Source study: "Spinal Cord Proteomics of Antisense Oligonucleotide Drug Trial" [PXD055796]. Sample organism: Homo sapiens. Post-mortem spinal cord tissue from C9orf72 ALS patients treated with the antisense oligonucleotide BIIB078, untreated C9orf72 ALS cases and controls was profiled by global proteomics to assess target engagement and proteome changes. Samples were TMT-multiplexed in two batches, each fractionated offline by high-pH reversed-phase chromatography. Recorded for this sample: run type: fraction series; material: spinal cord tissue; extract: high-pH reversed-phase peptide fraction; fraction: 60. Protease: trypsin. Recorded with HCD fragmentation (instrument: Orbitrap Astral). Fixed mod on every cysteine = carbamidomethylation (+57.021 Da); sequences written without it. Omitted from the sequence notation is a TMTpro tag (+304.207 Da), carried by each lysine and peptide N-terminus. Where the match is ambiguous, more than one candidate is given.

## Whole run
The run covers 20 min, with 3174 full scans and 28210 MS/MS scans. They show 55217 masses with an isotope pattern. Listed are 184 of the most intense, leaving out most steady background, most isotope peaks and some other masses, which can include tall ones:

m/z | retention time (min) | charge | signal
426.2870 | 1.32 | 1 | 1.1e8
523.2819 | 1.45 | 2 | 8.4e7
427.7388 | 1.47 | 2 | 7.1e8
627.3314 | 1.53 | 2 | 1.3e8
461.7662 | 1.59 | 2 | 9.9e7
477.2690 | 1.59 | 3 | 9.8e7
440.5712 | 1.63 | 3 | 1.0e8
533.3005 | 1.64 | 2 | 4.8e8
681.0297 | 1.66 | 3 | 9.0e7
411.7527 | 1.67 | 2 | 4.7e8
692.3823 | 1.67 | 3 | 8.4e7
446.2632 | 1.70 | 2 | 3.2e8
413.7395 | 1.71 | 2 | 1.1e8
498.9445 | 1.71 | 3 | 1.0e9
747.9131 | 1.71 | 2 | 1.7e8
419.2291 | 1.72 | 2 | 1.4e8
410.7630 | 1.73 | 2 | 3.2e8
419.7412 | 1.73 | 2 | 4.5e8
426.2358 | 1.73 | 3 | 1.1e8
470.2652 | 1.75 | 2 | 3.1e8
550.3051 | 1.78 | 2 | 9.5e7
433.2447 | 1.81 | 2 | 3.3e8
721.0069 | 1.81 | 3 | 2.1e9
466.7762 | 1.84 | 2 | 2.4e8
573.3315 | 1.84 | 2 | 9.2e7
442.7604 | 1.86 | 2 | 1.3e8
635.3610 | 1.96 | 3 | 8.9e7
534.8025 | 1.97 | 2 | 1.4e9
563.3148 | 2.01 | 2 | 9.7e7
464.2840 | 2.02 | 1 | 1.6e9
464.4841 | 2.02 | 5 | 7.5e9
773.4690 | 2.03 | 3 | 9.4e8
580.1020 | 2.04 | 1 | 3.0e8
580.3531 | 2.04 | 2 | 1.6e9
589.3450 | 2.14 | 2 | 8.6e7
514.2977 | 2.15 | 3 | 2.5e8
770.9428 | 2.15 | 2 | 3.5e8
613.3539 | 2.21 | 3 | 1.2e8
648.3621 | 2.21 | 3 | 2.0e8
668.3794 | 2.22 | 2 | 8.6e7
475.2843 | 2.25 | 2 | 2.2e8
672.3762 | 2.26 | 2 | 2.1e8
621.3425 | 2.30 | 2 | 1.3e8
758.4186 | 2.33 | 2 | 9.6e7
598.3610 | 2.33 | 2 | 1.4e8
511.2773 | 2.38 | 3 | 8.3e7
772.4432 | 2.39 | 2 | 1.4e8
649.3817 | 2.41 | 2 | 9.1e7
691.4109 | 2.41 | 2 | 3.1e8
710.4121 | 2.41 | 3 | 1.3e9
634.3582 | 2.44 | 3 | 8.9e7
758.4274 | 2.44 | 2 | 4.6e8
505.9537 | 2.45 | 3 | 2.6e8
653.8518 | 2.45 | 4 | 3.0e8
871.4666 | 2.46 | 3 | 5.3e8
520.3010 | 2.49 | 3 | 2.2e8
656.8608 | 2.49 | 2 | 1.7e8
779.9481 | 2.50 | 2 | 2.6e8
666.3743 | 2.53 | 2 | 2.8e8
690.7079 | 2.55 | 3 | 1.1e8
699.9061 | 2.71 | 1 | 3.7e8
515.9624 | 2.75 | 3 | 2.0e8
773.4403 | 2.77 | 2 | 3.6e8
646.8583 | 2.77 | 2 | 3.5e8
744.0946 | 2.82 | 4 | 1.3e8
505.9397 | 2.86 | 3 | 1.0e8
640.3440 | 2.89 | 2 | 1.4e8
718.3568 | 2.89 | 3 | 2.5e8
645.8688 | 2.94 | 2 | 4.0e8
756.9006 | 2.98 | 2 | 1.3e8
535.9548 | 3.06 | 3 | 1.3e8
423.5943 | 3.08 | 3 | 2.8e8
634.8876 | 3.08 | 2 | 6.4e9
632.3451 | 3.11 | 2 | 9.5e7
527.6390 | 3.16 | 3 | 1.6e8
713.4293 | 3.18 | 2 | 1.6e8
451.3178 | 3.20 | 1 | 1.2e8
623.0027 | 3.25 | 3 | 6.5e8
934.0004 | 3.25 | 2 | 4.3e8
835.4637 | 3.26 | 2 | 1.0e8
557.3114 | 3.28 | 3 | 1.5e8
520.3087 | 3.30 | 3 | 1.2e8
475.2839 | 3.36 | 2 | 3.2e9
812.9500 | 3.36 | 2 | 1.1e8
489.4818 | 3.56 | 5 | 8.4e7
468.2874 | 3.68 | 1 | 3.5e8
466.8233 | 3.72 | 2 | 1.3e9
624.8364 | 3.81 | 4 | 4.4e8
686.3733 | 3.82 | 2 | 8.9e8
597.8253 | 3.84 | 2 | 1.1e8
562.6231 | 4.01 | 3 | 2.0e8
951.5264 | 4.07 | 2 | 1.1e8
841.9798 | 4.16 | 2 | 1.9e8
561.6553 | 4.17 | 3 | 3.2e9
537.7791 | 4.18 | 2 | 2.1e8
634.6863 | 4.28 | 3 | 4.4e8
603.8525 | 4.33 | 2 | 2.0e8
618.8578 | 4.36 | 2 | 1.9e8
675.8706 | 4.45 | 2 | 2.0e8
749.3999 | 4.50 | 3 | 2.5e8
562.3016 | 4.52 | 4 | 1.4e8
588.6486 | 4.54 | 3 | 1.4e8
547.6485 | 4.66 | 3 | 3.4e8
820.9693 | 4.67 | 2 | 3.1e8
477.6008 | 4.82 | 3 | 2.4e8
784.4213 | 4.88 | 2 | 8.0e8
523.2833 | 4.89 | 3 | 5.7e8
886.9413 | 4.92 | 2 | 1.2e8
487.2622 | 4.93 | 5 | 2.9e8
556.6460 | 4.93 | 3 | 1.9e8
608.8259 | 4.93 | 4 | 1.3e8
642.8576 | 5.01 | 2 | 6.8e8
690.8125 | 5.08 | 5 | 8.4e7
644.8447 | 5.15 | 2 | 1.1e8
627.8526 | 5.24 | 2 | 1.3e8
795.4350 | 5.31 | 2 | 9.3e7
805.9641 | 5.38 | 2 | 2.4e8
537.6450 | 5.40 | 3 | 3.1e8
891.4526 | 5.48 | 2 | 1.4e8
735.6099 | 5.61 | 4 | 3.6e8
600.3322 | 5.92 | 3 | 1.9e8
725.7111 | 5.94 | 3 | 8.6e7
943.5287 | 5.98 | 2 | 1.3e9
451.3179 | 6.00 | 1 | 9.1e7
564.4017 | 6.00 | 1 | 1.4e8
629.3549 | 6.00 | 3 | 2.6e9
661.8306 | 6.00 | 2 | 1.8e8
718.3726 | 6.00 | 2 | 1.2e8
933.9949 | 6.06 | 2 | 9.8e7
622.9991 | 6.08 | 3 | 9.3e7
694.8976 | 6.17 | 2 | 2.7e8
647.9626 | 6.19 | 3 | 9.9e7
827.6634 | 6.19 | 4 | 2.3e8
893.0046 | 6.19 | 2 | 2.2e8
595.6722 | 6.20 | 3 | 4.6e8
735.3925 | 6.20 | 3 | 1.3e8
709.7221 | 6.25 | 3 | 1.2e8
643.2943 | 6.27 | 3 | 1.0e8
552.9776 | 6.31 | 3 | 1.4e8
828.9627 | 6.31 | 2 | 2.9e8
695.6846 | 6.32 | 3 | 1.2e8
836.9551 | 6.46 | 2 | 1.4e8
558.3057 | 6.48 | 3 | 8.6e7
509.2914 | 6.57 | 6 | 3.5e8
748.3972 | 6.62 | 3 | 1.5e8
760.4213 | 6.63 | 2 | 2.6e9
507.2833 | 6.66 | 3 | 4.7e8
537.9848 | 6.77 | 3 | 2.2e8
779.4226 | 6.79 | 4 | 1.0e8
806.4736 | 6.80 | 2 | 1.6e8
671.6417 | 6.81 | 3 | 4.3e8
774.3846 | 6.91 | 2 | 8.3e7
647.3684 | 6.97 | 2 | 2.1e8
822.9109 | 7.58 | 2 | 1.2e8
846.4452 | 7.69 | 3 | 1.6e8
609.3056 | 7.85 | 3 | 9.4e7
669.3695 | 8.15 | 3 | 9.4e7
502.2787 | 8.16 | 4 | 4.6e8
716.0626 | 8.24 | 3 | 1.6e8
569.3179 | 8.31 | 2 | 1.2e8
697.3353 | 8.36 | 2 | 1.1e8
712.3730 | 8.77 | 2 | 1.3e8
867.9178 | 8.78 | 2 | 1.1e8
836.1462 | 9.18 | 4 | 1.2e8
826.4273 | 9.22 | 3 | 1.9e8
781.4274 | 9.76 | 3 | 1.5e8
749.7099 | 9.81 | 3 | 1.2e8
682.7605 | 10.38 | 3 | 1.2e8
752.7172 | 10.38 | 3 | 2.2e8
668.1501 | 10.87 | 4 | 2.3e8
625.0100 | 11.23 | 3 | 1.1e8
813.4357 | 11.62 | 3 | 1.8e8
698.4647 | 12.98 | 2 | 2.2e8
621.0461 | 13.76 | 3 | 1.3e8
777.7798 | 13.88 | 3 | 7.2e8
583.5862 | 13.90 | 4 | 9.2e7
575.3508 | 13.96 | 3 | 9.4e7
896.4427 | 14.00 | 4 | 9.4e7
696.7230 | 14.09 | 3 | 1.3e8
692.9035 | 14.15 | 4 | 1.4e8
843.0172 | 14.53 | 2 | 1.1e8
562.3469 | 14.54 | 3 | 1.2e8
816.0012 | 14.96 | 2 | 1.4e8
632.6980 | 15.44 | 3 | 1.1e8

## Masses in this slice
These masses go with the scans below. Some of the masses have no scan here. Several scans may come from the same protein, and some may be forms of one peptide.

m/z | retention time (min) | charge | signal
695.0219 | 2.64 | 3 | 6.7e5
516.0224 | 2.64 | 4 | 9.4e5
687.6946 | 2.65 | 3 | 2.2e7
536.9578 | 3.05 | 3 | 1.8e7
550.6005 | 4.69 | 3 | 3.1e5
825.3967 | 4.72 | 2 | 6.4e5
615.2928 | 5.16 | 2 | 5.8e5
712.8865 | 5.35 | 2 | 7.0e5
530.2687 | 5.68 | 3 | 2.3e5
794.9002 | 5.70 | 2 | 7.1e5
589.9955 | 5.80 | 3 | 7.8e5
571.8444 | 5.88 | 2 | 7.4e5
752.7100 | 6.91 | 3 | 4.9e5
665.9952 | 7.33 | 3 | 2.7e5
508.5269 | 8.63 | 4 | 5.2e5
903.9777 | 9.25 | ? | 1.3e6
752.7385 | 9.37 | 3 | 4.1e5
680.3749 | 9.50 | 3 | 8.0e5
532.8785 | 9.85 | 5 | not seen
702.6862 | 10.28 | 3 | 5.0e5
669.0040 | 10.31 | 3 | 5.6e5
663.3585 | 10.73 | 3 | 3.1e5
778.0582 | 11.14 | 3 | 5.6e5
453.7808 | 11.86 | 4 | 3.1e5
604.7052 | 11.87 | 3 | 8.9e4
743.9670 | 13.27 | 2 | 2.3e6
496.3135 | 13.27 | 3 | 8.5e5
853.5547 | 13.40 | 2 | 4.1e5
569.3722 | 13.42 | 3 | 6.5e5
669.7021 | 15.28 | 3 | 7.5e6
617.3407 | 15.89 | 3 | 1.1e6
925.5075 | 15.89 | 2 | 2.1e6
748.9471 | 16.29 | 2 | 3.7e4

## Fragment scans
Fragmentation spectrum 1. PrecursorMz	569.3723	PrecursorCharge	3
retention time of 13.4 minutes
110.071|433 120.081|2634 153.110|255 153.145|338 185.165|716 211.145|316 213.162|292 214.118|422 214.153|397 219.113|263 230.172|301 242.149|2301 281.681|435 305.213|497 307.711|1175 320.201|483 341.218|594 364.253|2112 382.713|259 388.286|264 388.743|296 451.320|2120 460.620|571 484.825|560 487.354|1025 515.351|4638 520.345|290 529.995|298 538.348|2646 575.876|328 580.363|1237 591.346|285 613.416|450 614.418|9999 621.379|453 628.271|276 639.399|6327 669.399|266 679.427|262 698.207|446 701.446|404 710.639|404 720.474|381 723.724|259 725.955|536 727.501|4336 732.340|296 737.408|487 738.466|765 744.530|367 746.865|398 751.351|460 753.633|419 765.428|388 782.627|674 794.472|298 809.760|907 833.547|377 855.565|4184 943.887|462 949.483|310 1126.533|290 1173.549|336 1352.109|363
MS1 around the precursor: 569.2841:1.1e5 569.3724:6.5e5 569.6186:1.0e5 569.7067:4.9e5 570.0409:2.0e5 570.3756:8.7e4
Match: PLVLQLVTSK (firm)
From: Dynamin-3 (DNM3, Q9UQ16)
Explained peaks:
ion	m/z
b3	614.42
y3	639.40
b2	515.35
b4	727.50
b5	855.57
y2	538.35
internal-LQ	242.15
y1	451.32
a2	487.35
y4	738.47
internal-VLQ	341.22
whole tag	305.21
y3^2	320.20
y3-H2O	621.38
internal-LQ-CO	214.15
y5-H2O	833.55
y2-H2O	520.35

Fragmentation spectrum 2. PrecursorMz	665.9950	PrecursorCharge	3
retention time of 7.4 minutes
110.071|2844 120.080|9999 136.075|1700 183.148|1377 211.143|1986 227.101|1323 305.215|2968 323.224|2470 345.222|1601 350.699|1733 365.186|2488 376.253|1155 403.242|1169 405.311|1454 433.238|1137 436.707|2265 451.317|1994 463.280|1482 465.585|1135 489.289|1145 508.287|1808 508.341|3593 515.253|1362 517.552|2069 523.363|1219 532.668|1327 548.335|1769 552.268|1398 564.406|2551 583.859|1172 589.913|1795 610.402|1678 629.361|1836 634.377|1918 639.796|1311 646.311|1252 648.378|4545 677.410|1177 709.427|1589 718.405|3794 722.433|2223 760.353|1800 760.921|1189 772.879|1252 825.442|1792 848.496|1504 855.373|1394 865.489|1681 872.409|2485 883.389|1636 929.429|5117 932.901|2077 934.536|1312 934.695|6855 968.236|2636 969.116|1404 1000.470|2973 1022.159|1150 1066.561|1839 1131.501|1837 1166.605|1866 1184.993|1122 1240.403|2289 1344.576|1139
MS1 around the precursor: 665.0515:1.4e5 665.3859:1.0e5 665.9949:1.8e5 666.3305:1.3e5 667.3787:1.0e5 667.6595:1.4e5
Match: ASPSAFMAGPEGEDLGR (firm)
From: AP-5 complex subunit beta-1 (AP5B1, Q2VPB7)
Explained peaks:
ion	m/z
imm. F	120.08
y9	929.43
b5	718.41
y10	1000.47
whole tag	305.22
y8	872.41
y8^2	436.71
y11	1131.50
b4-H2O	629.36
b6	865.49
y3	345.22
b2	463.28
y8-NH3	855.37
y12^2	639.80
y6	646.31
b1	376.25

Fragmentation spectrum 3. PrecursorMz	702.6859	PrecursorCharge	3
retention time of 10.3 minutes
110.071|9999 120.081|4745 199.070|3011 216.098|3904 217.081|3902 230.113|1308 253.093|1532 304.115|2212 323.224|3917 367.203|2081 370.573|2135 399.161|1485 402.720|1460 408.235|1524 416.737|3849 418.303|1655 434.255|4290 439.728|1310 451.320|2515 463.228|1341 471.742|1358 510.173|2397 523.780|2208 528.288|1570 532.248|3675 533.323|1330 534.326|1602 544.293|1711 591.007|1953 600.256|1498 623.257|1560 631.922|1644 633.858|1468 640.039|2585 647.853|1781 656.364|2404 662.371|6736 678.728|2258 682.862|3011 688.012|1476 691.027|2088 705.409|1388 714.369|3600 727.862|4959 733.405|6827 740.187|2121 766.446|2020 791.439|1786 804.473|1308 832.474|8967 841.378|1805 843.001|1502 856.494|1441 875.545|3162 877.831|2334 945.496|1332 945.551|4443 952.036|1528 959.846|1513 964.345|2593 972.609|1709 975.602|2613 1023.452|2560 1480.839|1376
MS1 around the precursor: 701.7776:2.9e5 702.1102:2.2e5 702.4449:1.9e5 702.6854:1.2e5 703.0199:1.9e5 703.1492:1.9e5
Match: EVEAVIPDHCIFASNT (firm)
From: Trifunctional enzyme subunit alpha, mitochondrial (HADHA, P40939)
Explained peaks:
ion	m/z
imm. H	110.07
b5	832.47
b4	733.41
b3	662.37
b10^2	727.86
imm. F	120.08
b6	945.55
b1	434.26
y2-H2O	216.10
y2-NH3	217.08
internal-PDHC	510.17
y3-NH3	304.12
b9^2	647.85
internal-PDHCI	623.26
a4	705.41
internal-IPDH	463.23
b2	533.32
a5	804.47

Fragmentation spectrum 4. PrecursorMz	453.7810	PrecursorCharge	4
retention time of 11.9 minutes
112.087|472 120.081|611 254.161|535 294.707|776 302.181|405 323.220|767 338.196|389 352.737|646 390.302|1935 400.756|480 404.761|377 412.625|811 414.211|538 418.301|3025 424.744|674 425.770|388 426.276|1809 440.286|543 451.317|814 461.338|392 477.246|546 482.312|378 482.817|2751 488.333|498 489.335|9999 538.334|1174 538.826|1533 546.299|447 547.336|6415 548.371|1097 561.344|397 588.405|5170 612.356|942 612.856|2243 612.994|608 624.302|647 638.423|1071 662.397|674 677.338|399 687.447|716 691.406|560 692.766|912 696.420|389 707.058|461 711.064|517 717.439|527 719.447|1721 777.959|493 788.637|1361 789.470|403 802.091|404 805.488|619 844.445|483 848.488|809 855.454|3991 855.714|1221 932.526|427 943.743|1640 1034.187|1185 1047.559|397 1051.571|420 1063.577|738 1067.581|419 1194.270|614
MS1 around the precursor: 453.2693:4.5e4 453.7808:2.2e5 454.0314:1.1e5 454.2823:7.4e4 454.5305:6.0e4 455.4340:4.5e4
Match: IAVMELFRPK (firm)
From: DNA damage-binding protein 1 (DDB1, Q16531)
Explained peaks:
ion	m/z
b2	489.34
y6^2	547.34
b3	588.41
b1	418.30
y5^2	482.82
y7^2	612.86
a1	390.30
y4^2	426.28
b4	719.45
y6-NH3^2	538.83
y6-H2O^2	538.33
y2	548.37
y1	451.32
b5	848.49
y3-NH3	687.45
y8^2	662.40
y3^2	352.74
imm. F	120.08
internal-RP	254.16
imm. R-NH3	112.09
a2	461.34

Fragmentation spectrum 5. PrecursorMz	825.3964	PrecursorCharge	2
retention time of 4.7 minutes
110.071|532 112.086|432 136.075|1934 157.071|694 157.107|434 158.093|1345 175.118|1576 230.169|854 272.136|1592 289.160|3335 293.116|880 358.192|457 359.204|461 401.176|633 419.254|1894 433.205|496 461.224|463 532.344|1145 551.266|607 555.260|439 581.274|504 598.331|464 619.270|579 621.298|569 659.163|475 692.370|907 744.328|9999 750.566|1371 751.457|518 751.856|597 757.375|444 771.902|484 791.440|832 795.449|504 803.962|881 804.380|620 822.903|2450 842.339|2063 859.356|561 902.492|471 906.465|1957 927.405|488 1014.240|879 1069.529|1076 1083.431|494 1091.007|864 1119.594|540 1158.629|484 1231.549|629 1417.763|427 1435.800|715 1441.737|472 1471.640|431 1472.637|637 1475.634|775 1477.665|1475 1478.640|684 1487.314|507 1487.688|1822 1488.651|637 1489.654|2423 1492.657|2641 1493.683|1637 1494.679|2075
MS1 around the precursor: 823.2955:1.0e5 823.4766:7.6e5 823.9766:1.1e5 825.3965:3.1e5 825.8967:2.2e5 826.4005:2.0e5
Match: NLCVDYYENR (firm)
From: Cytoplasmic FMR1-interacting protein 1 (CYFIP1, Q7L576)
Explained peaks:
ion	m/z
y5	744.33
y2	289.16
y6-NH3	842.34
b5	906.47
imm. Y	136.08
b1	419.25
y2-NH3	272.14
y1	175.12
y1-NH3	158.09
b2	532.34
b6	1069.53
b3	692.37
b4	791.44
y3-NH3	401.18
y9	1231.55
y6	859.36
y4	581.27
y1-H2O	157.11
imm. R-NH3	112.09

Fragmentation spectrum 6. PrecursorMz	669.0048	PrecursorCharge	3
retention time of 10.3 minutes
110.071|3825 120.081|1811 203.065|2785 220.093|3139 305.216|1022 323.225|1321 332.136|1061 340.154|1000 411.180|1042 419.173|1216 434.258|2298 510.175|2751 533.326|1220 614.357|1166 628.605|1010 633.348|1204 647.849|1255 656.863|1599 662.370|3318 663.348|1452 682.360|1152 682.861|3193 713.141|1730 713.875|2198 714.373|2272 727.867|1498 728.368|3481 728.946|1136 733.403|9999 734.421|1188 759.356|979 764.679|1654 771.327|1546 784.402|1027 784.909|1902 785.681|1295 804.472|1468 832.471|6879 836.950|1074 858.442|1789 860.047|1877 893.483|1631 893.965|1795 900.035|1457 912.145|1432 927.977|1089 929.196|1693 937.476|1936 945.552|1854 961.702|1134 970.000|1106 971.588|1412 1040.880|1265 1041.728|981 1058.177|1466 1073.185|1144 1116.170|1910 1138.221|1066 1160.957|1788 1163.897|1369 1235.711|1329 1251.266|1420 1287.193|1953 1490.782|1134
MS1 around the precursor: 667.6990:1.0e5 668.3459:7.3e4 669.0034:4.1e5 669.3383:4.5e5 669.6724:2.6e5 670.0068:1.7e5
Against scan 3, the neutral mass is about 101.04 Da lighter. The two peak together, so the shorter may have broken off the longer in the ion source. Recurring here: scan 3's b1, b2, b3, b4, b5, b6, b9^2 and b10^2.
Match: EVEAVIPDHCIFASN (firm)
From: Trifunctional enzyme subunit alpha, mitochondrial (HADHA, P40939)
Explained peaks:
ion	m/z
b4	733.40
b5	832.47
imm. H	110.07
b3	662.37
y2	220.09
y2-NH3	203.07
internal-PDHC	510.18
b1	434.26
b11^2 M+1	784.91
b6	945.55
imm. F	120.08
b10^2	727.87
a5	804.47
b9^2	647.85
b2	533.33
b14-H2O^2	927.98
internal-HCI	411.18
b11^2	784.40
whole tag	305.22

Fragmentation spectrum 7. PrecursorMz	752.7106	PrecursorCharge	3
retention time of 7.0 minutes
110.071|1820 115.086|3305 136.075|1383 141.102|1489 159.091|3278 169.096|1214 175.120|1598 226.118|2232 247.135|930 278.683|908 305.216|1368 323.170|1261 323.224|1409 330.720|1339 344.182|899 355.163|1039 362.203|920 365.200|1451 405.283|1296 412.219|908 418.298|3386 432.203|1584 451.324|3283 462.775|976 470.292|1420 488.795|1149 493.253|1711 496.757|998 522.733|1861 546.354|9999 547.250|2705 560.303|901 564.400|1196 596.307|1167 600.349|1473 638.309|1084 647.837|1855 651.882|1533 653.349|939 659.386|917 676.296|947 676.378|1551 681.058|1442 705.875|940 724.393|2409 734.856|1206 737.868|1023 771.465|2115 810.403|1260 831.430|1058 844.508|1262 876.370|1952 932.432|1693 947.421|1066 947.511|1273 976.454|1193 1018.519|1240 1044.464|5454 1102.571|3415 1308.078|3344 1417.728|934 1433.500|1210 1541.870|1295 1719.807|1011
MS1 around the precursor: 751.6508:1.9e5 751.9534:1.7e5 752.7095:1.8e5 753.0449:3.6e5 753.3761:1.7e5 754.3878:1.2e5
Match: LQPQAPSWPAAEEGEGER (firm)
From: AP-5 complex subunit beta-1 (AP5B1, Q2VPB7)
Explained peaks:
ion	m/z
b2	546.35
y10	1044.46
b1	418.30
imm. W	159.09
y5	547.25
b4	771.47
y8	876.37
y10^2	522.73
y1	175.12
whole tag	305.22
y9	947.42
y6	676.30

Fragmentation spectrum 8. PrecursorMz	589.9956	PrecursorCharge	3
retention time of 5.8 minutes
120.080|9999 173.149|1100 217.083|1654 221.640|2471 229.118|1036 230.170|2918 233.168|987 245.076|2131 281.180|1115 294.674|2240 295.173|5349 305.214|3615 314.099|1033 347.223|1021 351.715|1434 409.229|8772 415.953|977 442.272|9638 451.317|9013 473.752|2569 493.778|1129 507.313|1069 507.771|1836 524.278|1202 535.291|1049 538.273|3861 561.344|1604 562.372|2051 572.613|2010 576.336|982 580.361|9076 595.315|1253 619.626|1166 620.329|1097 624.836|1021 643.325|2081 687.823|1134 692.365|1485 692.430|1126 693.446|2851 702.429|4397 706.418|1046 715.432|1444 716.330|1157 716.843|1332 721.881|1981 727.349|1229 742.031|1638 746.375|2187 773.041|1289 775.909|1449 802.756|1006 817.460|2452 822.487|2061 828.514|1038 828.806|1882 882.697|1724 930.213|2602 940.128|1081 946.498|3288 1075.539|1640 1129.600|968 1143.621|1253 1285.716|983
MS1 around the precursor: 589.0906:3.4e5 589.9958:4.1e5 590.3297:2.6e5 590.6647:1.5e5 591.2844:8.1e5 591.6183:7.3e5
Match: HFIDEELEK (firm)
From: Histone-lysine N-methyltransferase SETDB1 (SETDB1, Q15047)
Explained peaks:
ion	m/z
imm. F	120.08
b1	442.27
y2	580.36
y1	451.32
b4^2	409.23
b2^2	295.17
b3	702.43
b6^2	538.27
whole tag	305.21
b5	946.50
y3	693.45
b5^2	473.75
b1^2	221.64
b4	817.46
internal-DE	245.08
y4	822.49
internal-DE-CO	217.08
b6	1075.54
a2	561.34
b3^2	351.72
internal-ID	229.12
y3^2	347.22

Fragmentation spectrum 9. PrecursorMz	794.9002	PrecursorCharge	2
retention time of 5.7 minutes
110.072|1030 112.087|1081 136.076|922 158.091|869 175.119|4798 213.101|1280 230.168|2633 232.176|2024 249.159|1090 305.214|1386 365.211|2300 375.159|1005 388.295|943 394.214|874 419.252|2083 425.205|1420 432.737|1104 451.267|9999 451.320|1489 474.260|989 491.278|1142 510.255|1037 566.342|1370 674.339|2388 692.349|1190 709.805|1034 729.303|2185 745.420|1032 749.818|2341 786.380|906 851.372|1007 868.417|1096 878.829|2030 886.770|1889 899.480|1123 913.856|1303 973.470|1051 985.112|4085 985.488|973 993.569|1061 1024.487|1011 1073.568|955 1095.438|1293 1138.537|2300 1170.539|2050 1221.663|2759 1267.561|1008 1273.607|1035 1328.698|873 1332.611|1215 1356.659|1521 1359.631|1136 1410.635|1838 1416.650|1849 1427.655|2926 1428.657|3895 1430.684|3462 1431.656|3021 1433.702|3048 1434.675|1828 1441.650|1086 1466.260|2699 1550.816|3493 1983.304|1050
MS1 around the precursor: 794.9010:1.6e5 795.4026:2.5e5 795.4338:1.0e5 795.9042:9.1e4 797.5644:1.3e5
Match: NGESLSMDYIR (good)
From: Intermembrane lipid transfer protein VPS13A (VPS13A, Q96RL7)
Explained peaks:
ion	m/z
y3	451.27
y1	175.12
b4-H2O	674.34
b8	1138.54
b1	419.25
y10	1170.54
whole tag	305.21
b4	692.35
imm. R-NH3	112.09
imm. Y	136.08
parent-NH3^2	786.38
y1-NH3	158.09

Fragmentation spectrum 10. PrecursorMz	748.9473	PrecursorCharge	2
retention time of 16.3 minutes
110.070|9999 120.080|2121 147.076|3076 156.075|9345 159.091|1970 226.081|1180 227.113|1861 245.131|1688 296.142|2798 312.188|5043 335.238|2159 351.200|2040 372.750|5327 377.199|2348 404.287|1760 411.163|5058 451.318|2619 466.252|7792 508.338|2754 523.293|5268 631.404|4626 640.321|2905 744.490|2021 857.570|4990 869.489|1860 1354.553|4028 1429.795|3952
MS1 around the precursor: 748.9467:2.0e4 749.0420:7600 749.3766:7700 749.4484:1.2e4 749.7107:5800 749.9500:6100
Match: VLNLLWNLAH (firm)
From: Ubiquitin carboxyl-terminal hydrolase 9X (USP9X, Q93008)
Explained peaks:
ion	m/z
imm. H	110.07
y1	156.08
b5	857.57
b3	631.40
y5	640.32
y6^2	377.20
b4	744.49
imm. W	159.09
y2	227.11
b1	404.29

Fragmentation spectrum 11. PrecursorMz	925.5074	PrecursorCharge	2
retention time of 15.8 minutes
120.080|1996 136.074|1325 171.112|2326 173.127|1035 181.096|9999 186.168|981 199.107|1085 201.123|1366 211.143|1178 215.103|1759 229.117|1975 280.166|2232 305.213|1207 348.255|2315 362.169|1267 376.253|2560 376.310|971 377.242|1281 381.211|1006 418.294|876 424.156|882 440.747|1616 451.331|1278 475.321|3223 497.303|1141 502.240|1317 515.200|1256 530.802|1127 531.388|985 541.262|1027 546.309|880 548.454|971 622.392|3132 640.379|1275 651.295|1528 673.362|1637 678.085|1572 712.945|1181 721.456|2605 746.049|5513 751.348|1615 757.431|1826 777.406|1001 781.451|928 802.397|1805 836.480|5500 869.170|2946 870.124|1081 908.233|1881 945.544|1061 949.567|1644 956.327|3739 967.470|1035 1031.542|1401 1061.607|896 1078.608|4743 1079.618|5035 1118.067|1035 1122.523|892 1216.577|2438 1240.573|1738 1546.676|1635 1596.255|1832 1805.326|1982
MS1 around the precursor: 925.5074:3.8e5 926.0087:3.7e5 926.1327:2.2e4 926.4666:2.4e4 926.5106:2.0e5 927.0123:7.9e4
Match: AVFVDLEPTVIDEV (firm)
From: Tubulin alpha-1A chain (TUBA1A, Q71U36) (or a close relative)
Explained peaks:
ion	m/z
b5	836.48
b7 M+1	1079.62
b7	1078.61
b2	475.32
b3	622.39
b4	721.46
b1	376.25
a1	348.26
imm. F	120.08
y2-H2O	229.12
b6	949.57
internal-FVD	362.17
whole tag	305.21

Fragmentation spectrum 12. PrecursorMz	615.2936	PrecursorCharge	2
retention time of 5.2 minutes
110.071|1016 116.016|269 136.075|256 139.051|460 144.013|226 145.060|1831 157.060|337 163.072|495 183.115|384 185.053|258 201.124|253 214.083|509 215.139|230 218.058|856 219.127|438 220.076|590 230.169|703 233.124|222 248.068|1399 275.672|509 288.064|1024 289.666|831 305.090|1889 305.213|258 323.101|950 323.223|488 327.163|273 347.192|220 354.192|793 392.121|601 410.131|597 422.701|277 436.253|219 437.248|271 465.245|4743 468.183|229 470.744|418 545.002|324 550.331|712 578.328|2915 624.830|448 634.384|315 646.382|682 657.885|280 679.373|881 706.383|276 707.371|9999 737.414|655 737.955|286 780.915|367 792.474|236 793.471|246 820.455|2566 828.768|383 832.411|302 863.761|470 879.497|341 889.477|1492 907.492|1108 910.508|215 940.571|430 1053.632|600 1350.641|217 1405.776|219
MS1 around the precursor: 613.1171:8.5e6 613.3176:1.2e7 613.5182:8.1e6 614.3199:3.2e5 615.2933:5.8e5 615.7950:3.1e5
Match: CIELSCGS (firm)
From: Sodium/potassium-transporting ATPase subunit alpha-2 (ATP1A2, P50993)
Explained peaks:
ion	m/z
b3	707.37
b1	465.25
b2	578.33
b4	820.46
y3-H2O	305.09
y2-H2O	145.06
b5-H2O	889.48
internal-SC	248.07
b5	907.49
y3	323.10
a3	679.37
internal-CG	218.06
a2	550.33
y4-H2O	392.12
y4	410.13
internal-SC-CO	220.08
y2	163.07
internal-LS-H2O	183.12
a5	879.50
a1	437.25
whole tag	305.21
internal-LS	201.12

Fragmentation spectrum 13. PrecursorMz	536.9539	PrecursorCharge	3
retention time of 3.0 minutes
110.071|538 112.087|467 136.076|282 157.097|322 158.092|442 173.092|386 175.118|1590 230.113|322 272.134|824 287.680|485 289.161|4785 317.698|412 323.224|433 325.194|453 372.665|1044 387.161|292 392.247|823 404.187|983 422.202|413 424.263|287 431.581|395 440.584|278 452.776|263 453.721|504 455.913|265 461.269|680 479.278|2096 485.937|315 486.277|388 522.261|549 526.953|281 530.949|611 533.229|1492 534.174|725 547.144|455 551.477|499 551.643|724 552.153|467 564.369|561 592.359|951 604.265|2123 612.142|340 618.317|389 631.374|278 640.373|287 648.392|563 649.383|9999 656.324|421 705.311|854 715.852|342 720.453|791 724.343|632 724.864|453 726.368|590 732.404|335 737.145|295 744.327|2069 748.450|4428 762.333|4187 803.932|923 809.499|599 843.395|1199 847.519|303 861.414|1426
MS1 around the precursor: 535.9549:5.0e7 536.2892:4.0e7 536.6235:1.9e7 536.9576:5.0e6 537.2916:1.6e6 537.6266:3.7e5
Match: SSIGVVGTAEDNR (firm)
From: D-dopachrome decarboxylase (DDT, P30046) (or a close relative)
Explained peaks:
ion	m/z
b4	649.38
y2	289.16
b5	748.45
y7	762.33
y5	604.27
b2	479.28
y7-H2O	744.33
y1	175.12
y4	533.23
y8	861.41
y8-H2O	843.40
y7-H2O^2	372.67
y3	404.19
b3	592.36
y6	705.31
y2-NH3	272.13
b1	392.25
a5	720.45
b2-H2O	461.27
parent-H2O^3	530.95
a3	564.37
imm. R-NH3	112.09
y1-NH3	158.09
y8-H2O^2	422.20
internal-TA	173.09
internal-GV	157.10
internal-GTA	230.11
b6	847.52
y3-NH3	387.16
b4-H2O	631.37

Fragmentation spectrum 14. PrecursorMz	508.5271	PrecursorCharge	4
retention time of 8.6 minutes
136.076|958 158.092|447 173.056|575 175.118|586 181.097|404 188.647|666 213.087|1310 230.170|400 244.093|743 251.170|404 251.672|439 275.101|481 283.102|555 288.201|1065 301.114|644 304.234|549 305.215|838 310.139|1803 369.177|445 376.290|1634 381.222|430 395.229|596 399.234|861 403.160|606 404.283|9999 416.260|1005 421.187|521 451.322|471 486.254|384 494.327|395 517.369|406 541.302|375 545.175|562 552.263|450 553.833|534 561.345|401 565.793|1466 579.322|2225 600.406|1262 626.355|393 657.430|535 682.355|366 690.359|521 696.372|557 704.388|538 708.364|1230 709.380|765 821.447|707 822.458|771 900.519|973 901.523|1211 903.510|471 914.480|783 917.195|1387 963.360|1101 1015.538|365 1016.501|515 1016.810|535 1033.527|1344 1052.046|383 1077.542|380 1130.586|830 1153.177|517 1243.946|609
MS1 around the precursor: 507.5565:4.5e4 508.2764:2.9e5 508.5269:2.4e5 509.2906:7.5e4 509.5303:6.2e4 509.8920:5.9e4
Match: VPVGDQPPDIEYQIR picked at isotope +1 (firm)
From: Dynamin-3 (DNM3, Q9UQ16)
Explained peaks:
ion	m/z
b1	404.28
y4	579.32
internal-PPD	310.14
a1	376.29
y9^2	565.79
y8	1033.53
internal-PD	213.09
b3	600.41
y5	708.36
b6 M+1	901.52
y2	288.20
y3	416.26
b6	900.52
imm. Y	136.08
y3-NH3	399.23
whole tag	305.22
y9	1130.59
y6 M+1	822.46
internal-DQ	244.09
y6	821.45
internal-GDQ	301.11
y1	175.12
internal-GD	173.06
b4	657.43
y5-H2O	690.36
y8-NH3	1016.50
internal-PPDIE	552.26
y1-NH3	158.09
internal-PVGD	369.18
parent^2	1015.54

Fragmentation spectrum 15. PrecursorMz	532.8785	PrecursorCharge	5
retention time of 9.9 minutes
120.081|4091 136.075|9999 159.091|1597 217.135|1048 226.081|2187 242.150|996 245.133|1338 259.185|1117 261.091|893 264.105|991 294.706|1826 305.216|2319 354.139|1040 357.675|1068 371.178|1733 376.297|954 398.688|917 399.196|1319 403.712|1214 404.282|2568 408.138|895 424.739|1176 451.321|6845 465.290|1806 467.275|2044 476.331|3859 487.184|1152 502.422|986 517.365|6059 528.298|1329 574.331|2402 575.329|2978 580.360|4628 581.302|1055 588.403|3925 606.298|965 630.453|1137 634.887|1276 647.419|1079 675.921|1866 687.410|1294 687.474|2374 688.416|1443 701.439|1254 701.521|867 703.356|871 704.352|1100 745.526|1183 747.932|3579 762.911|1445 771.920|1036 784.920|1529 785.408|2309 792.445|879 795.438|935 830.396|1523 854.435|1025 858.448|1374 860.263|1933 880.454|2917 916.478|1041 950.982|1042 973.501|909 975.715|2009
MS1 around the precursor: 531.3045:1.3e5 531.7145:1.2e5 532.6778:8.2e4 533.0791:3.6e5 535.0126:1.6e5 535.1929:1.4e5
Match: VLAVNQENEQLMEDYEK (good)
From: Alpha-actinin-1 (ACTN1, P12814)
Explained peaks:
ion	m/z
imm. Y	136.08
y1	451.32
b2	517.37
y2	580.36
b3	588.40
b1	404.28
b4	687.47
whole tag	305.22
y4	858.45
internal-EDY	408.14

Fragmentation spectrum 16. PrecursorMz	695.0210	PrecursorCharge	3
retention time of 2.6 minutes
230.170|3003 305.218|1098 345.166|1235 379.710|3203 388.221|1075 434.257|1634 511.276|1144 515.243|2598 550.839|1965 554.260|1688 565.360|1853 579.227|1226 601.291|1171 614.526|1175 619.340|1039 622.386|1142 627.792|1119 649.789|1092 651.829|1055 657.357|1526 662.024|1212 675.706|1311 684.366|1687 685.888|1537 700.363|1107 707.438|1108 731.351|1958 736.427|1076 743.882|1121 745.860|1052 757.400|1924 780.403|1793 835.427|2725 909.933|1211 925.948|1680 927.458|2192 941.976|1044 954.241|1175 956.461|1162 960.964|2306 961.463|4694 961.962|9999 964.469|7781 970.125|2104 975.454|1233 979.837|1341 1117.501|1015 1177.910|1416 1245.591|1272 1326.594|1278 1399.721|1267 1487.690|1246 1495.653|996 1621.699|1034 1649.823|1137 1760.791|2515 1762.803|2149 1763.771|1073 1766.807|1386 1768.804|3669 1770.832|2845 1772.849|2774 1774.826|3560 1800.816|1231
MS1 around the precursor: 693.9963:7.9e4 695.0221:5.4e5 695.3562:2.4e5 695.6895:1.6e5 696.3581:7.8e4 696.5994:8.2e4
Match: EYSPAATTAENGGGK and a sodium ion in place of a proton (+21.982 Da), position not fixed by the fragments (tentative)
From: Sodium/potassium-transporting ATPase subunit alpha-2 (ATP1A2, P50993), if the peptide is right
Explained peaks:
ion	m/z
y3	565.36
b1	434.26
y12	1399.72
y4	622.39
y14	1649.82
y13^2	743.88
y12^2	700.36
y5	736.43
y11^2	651.83

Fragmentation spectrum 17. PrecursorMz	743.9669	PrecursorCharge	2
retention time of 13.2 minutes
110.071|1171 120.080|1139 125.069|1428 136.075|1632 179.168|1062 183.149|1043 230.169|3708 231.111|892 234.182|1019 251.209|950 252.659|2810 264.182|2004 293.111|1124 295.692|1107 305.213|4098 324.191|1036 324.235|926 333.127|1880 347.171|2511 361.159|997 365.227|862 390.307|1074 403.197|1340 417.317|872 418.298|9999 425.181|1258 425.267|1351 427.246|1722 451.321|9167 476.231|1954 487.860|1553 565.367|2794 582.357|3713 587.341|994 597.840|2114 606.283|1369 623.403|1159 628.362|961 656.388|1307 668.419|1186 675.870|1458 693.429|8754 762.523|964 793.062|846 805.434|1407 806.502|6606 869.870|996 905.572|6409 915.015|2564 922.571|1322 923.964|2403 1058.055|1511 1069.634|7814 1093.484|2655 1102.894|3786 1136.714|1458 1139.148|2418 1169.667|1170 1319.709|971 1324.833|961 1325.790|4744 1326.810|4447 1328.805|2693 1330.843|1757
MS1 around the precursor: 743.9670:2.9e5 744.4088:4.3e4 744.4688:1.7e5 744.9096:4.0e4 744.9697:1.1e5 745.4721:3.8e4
Match: LFQLVMK (firm)
From: WD repeat-containing protein 47 (WDR47, O94967)
Explained peaks:
ion	m/z
b1	418.30
y1	451.32
b3	693.43
y6	1069.63
b4	806.50
b5	905.57
whole tag	305.21
y2	582.36
b2	565.37
y5	922.57
imm. F	120.08
a1	390.31

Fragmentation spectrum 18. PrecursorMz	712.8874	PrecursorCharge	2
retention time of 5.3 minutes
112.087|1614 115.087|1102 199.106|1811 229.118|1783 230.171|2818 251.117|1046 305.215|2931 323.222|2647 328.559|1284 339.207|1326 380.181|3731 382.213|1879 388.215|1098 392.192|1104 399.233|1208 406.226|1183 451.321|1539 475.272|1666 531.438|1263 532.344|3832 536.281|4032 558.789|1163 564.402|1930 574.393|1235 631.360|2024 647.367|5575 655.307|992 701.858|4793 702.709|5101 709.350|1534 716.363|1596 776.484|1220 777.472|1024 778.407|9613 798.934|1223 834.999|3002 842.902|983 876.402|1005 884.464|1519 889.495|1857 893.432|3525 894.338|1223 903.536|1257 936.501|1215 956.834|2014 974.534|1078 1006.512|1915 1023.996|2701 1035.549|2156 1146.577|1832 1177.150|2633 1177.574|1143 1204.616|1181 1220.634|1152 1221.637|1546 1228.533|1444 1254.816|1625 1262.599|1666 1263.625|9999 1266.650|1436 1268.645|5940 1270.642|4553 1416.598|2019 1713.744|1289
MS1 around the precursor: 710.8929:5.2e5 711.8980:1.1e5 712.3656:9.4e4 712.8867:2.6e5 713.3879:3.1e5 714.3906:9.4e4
Match: NLDIERPTY (good)
From: Tubulin alpha-1A chain (TUBA1A, Q71U36) (or a close relative)
Explained peaks:
ion	m/z
y6	778.41
b3	647.37
y4	536.28
b2	532.34
y3	380.18
y7	893.43
whole tag	305.22
y8	1006.51
b5	889.50
imm. R-NH3	112.09
internal-IER	399.23
y7-NH3	876.40

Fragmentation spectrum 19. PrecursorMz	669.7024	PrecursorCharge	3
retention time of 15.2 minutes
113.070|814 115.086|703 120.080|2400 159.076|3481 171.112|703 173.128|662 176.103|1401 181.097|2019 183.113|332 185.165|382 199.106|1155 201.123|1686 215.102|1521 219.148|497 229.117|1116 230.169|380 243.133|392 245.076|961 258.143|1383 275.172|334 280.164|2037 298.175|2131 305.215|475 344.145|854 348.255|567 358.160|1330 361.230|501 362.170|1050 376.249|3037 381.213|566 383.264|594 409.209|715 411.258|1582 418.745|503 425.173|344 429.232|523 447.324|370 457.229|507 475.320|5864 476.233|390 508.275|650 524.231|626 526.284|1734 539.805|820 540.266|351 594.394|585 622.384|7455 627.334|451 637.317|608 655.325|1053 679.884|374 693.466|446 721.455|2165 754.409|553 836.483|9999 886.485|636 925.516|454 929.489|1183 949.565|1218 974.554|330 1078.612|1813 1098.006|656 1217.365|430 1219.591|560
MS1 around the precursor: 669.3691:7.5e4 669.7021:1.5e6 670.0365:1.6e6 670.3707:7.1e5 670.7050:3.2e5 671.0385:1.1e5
Compared with scan 11, the neutral mass is about 157.09 Da heavier. Recurring here: that scan's b1, b2, b3, b4, b5, b6 and b7.
Match: AVFVDLEPTVIDEVR[+0.9840] (good)
From: Tubulin alpha-1A chain (TUBA1A, Q71U36) (or a close relative)
Explained peaks:
ion	m/z
b5	836.48
b3	622.38
b2	475.32
y1-NH3	159.08
b1	376.25
imm. F	120.08
b4	721.46
internal-PTV	298.18
internal-PTV-H2O	280.16
internal-PT-H2O	181.10
b7	1078.61
internal-PTVID	526.28
internal-TV	201.12
internal-PTVI	411.26
internal-VD	215.10
y1	176.10
y2-NH3	258.14
internal-DLE	358.16
b6	949.57
y8	929.49
internal-PT	199.11
internal-DL	229.12
internal-PTVIDE	655.33
internal-FVD	362.17
internal-DE	245.08
internal-DEV	344.15
internal-PT-CO	171.11
internal-TV-CO	173.13
a3	594.39
a1	348.26
internal-TVID	429.23
internal-VDLE	457.23
whole tag	305.22
internal-LE	243.13
a2	447.32
y2	275.17
internal-TV-H2O	183.11

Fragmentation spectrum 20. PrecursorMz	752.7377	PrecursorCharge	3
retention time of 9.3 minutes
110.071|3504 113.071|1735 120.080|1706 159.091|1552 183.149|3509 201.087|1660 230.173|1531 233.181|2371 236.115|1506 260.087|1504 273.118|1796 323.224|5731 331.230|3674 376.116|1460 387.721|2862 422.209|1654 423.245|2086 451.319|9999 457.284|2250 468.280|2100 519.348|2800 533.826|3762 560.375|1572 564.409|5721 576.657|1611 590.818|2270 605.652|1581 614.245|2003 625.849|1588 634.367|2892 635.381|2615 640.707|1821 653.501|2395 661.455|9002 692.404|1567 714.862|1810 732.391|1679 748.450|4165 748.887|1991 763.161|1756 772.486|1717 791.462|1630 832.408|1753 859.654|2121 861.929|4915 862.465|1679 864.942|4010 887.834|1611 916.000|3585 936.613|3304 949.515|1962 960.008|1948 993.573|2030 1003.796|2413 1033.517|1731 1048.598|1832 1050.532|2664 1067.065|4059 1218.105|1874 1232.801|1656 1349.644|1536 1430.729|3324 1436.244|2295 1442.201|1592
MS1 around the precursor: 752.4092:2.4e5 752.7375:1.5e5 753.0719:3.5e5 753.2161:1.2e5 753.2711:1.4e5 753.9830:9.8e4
Match: TLDR[+0.9840]SGDLGDMEPLK (good)
From: Catenin delta-1 (CTNND1, O60716)
Explained peaks:
ion	m/z
y1	451.32
y3	661.46
y2	564.41
y3^2	331.23
b3	634.37
b4-NH3^2	387.72
b2	519.35
b7	1050.53
b7-NH3	1033.52
y4-H2O	772.49
b4	791.46
internal-SGD	260.09
internal-DME	376.12

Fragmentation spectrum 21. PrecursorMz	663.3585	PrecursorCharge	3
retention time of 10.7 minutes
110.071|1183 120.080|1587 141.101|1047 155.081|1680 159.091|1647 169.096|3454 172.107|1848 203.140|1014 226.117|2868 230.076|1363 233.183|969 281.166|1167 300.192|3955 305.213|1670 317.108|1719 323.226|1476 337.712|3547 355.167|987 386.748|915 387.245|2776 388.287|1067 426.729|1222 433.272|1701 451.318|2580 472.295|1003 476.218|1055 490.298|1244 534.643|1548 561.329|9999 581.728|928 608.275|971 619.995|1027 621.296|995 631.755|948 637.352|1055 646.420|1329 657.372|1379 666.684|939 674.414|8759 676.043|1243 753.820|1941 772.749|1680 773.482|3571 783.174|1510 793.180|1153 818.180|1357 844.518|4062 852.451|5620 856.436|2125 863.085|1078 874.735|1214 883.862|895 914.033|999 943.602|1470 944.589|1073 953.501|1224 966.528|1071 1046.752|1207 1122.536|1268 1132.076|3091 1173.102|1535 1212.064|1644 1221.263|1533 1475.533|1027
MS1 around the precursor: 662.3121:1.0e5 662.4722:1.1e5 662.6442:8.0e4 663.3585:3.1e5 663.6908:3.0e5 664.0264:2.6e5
Match: QGAIVAVTGDGVNDSPAL (firm)
From: Sodium/potassium-transporting ATPase subunit alpha-2 (ATP1A2, P50993) (or a close relative)
Explained peaks:
ion	m/z
b3	561.33
b4	674.41
b6	844.52
y3	300.19
b5	773.48
internal-NDS	317.11
b1	433.27
whole tag	305.21
internal-GDG	230.08
a4	646.42
b2	490.30
y2	203.14

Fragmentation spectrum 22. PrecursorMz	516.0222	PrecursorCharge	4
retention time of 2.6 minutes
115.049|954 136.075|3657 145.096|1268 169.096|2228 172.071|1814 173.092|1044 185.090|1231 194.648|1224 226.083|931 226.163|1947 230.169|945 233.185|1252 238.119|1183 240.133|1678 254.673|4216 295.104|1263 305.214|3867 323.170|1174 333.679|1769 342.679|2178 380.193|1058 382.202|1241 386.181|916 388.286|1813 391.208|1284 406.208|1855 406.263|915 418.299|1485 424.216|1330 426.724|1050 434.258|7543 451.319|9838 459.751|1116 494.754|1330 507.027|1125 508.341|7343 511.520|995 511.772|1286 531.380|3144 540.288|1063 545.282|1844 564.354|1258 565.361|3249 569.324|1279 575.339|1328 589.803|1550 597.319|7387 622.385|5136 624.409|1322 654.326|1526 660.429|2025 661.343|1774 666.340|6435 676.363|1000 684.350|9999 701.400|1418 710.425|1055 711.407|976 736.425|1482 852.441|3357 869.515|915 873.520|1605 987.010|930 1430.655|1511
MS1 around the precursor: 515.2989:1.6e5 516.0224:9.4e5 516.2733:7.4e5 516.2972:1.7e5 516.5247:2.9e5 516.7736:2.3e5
Match: EYSPAATTAENGGGK (firm)
From: Sodium/potassium-transporting ATPase subunit alpha-2 (ATP1A2, P50993)
Explained peaks:
ion	m/z
b3	684.35
y1	451.32
b1	434.26
b2	597.32
y2	508.34
b3-H2O	666.34
y4	622.39
y2^2	254.67
whole tag	305.21
imm. Y	136.08
b5	852.44
y3	565.36
internal-PA	169.10
y1^2	226.16
internal-NG	172.07
internal-PAA	240.13
y5	736.43
parent-H2O^4 M+1	511.77
a2	569.32
internal-AT-CO	145.10
internal-SP	185.09
y7-H2O^2	459.75
internal-AT	173.09
parent-H2O^4	511.52
internal-GG	115.05
a1	406.26

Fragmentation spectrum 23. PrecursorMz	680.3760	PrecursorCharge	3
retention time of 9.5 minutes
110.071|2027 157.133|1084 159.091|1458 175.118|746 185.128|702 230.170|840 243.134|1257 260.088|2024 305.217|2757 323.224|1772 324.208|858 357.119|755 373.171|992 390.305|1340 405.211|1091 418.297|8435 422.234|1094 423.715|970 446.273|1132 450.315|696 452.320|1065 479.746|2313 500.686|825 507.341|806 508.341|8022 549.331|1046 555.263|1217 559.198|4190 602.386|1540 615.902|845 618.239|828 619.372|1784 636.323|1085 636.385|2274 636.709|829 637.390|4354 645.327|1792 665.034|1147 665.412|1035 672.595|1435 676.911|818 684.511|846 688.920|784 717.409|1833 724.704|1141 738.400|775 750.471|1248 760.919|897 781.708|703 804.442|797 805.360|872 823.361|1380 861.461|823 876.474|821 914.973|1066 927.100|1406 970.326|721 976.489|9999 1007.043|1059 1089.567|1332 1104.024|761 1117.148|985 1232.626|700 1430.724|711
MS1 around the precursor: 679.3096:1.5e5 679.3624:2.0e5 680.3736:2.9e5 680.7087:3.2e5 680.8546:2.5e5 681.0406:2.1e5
Match: LPSDSGDLEALEGK (firm)
From: Ribosome quality control complex subunit NEMF (NEMF, O60524)
Explained peaks:
ion	m/z
b7	976.49
b1	418.30
y2	508.34
y3	637.39
internal-PSDSGD	559.20
whole tag	305.22
internal-DSG	260.09
b4	717.41
y3-H2O	619.37
b3	602.39
a1	390.31
b8	1089.57
internal-LE	243.13
y4	750.47
internal-AL-CO	157.13
internal-SGDL	373.17
b6	861.46
b5	804.44
internal-AL	185.13

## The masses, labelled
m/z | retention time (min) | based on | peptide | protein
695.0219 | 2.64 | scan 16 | EYSPAATTAENGGGK with a sodium ion in place of a proton (+21.982 Da); the site is not settled (only a guess) | ATP1A2, if the peptide is right
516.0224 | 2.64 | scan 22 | EYSPAATTAENGGGK | ATP1A2
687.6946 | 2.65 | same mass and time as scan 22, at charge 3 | EYSPAATTAENGGGK | ATP1A2
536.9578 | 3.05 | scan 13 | SSIGVVGTAEDNR | DDT (or a close relative)
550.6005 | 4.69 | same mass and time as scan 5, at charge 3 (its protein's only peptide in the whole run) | NLCVDYYENR | CYFIP1 (rests on one peptide)
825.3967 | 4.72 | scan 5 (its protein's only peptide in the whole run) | NLCVDYYENR | CYFIP1 (rests on one peptide)
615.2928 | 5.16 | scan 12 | CIELSCGS | ATP1A2
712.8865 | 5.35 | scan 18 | NLDIERPTY | TUBA1A (or a close relative)
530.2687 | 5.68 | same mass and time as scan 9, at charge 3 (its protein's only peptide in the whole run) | NGESLSMDYIR | VPS13A (rests on one peptide)
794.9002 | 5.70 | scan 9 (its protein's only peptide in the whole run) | NGESLSMDYIR | VPS13A (rests on one peptide)
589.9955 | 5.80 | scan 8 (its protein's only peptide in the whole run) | HFIDEELEK | SETDB1 (rests on one peptide)
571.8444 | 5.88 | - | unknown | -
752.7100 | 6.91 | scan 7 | LQPQAPSWPAAEEGEGER | AP5B1
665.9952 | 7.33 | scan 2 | ASPSAFMAGPEGEDLGR | AP5B1
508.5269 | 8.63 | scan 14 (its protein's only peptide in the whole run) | VPVGDQPPDIEYQIR picked at isotope +1 | DNM3 (rests on one peptide)
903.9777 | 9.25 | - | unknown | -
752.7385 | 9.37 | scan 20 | TLDR[+0.9840]SGDLGDMEPLK | CTNND1
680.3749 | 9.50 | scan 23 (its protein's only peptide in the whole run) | LPSDSGDLEALEGK | NEMF (rests on one peptide)
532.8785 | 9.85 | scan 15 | VLAVNQENEQLMEDYEK | ACTN1
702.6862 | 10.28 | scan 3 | EVEAVIPDHCIFASNT | HADHA
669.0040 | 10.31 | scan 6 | EVEAVIPDHCIFASN | HADHA
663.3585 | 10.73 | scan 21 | QGAIVAVTGDGVNDSPAL | ATP1A2 (or a close relative)
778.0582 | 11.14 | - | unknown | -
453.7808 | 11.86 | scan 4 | IAVMELFRPK | DDB1
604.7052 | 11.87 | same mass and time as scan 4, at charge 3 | IAVMELFRPK | DDB1
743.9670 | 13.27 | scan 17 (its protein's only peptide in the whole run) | LFQLVMK | WDR47 (rests on one peptide)
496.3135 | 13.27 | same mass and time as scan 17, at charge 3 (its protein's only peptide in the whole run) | LFQLVMK | WDR47 (rests on one peptide)
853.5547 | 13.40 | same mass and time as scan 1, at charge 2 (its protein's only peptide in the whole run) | PLVLQLVTSK | DNM3 (rests on one peptide)
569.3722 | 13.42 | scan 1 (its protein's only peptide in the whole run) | PLVLQLVTSK | DNM3 (rests on one peptide)
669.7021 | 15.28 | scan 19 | AVFVDLEPTVIDEVR[+0.9840] | TUBA1A (or a close relative)
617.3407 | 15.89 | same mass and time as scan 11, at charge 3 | AVFVDLEPTVIDEV | TUBA1A (or a close relative)
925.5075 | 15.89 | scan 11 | AVFVDLEPTVIDEV | TUBA1A (or a close relative)
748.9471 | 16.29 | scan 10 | VLNLLWNLAH | USP9X

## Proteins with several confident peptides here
- Scans 1 and 14: 2 peptides of Dynamin-3 (DNM3, Q9UQ16). These scans cover residues 68-77 and 143-157 of its 869 residues.
- Scans 2 and 7: 2 peptides of AP-5 complex subunit beta-1 (AP5B1, Q2VPB7). These scans cover residues 18-34 and 235-252 of its 878 residues.
- Scans 3 and 6: 2 peptides of Trifunctional enzyme subunit alpha, mitochondrial (HADHA, P40939). These scans cover residues 461-476 of its 763 residues.
- Scans 11, 18 and 19: 3 peptides of Tubulin alpha-1A chain (TUBA1A, Q71U36). These scans cover residues 65-79 and 216-224 of its 451 residues. Each could also come from a close relative.
- Scans 12, 21 and 22: 3 peptides of Sodium/potassium-transporting ATPase subunit alpha-2 (ATP1A2, P50993). These scans cover residues 8-22, 457-464 and 705-722 of its 1020 residues. 1 of the peptides could also come from a close relative. Scan 16 may belong here too.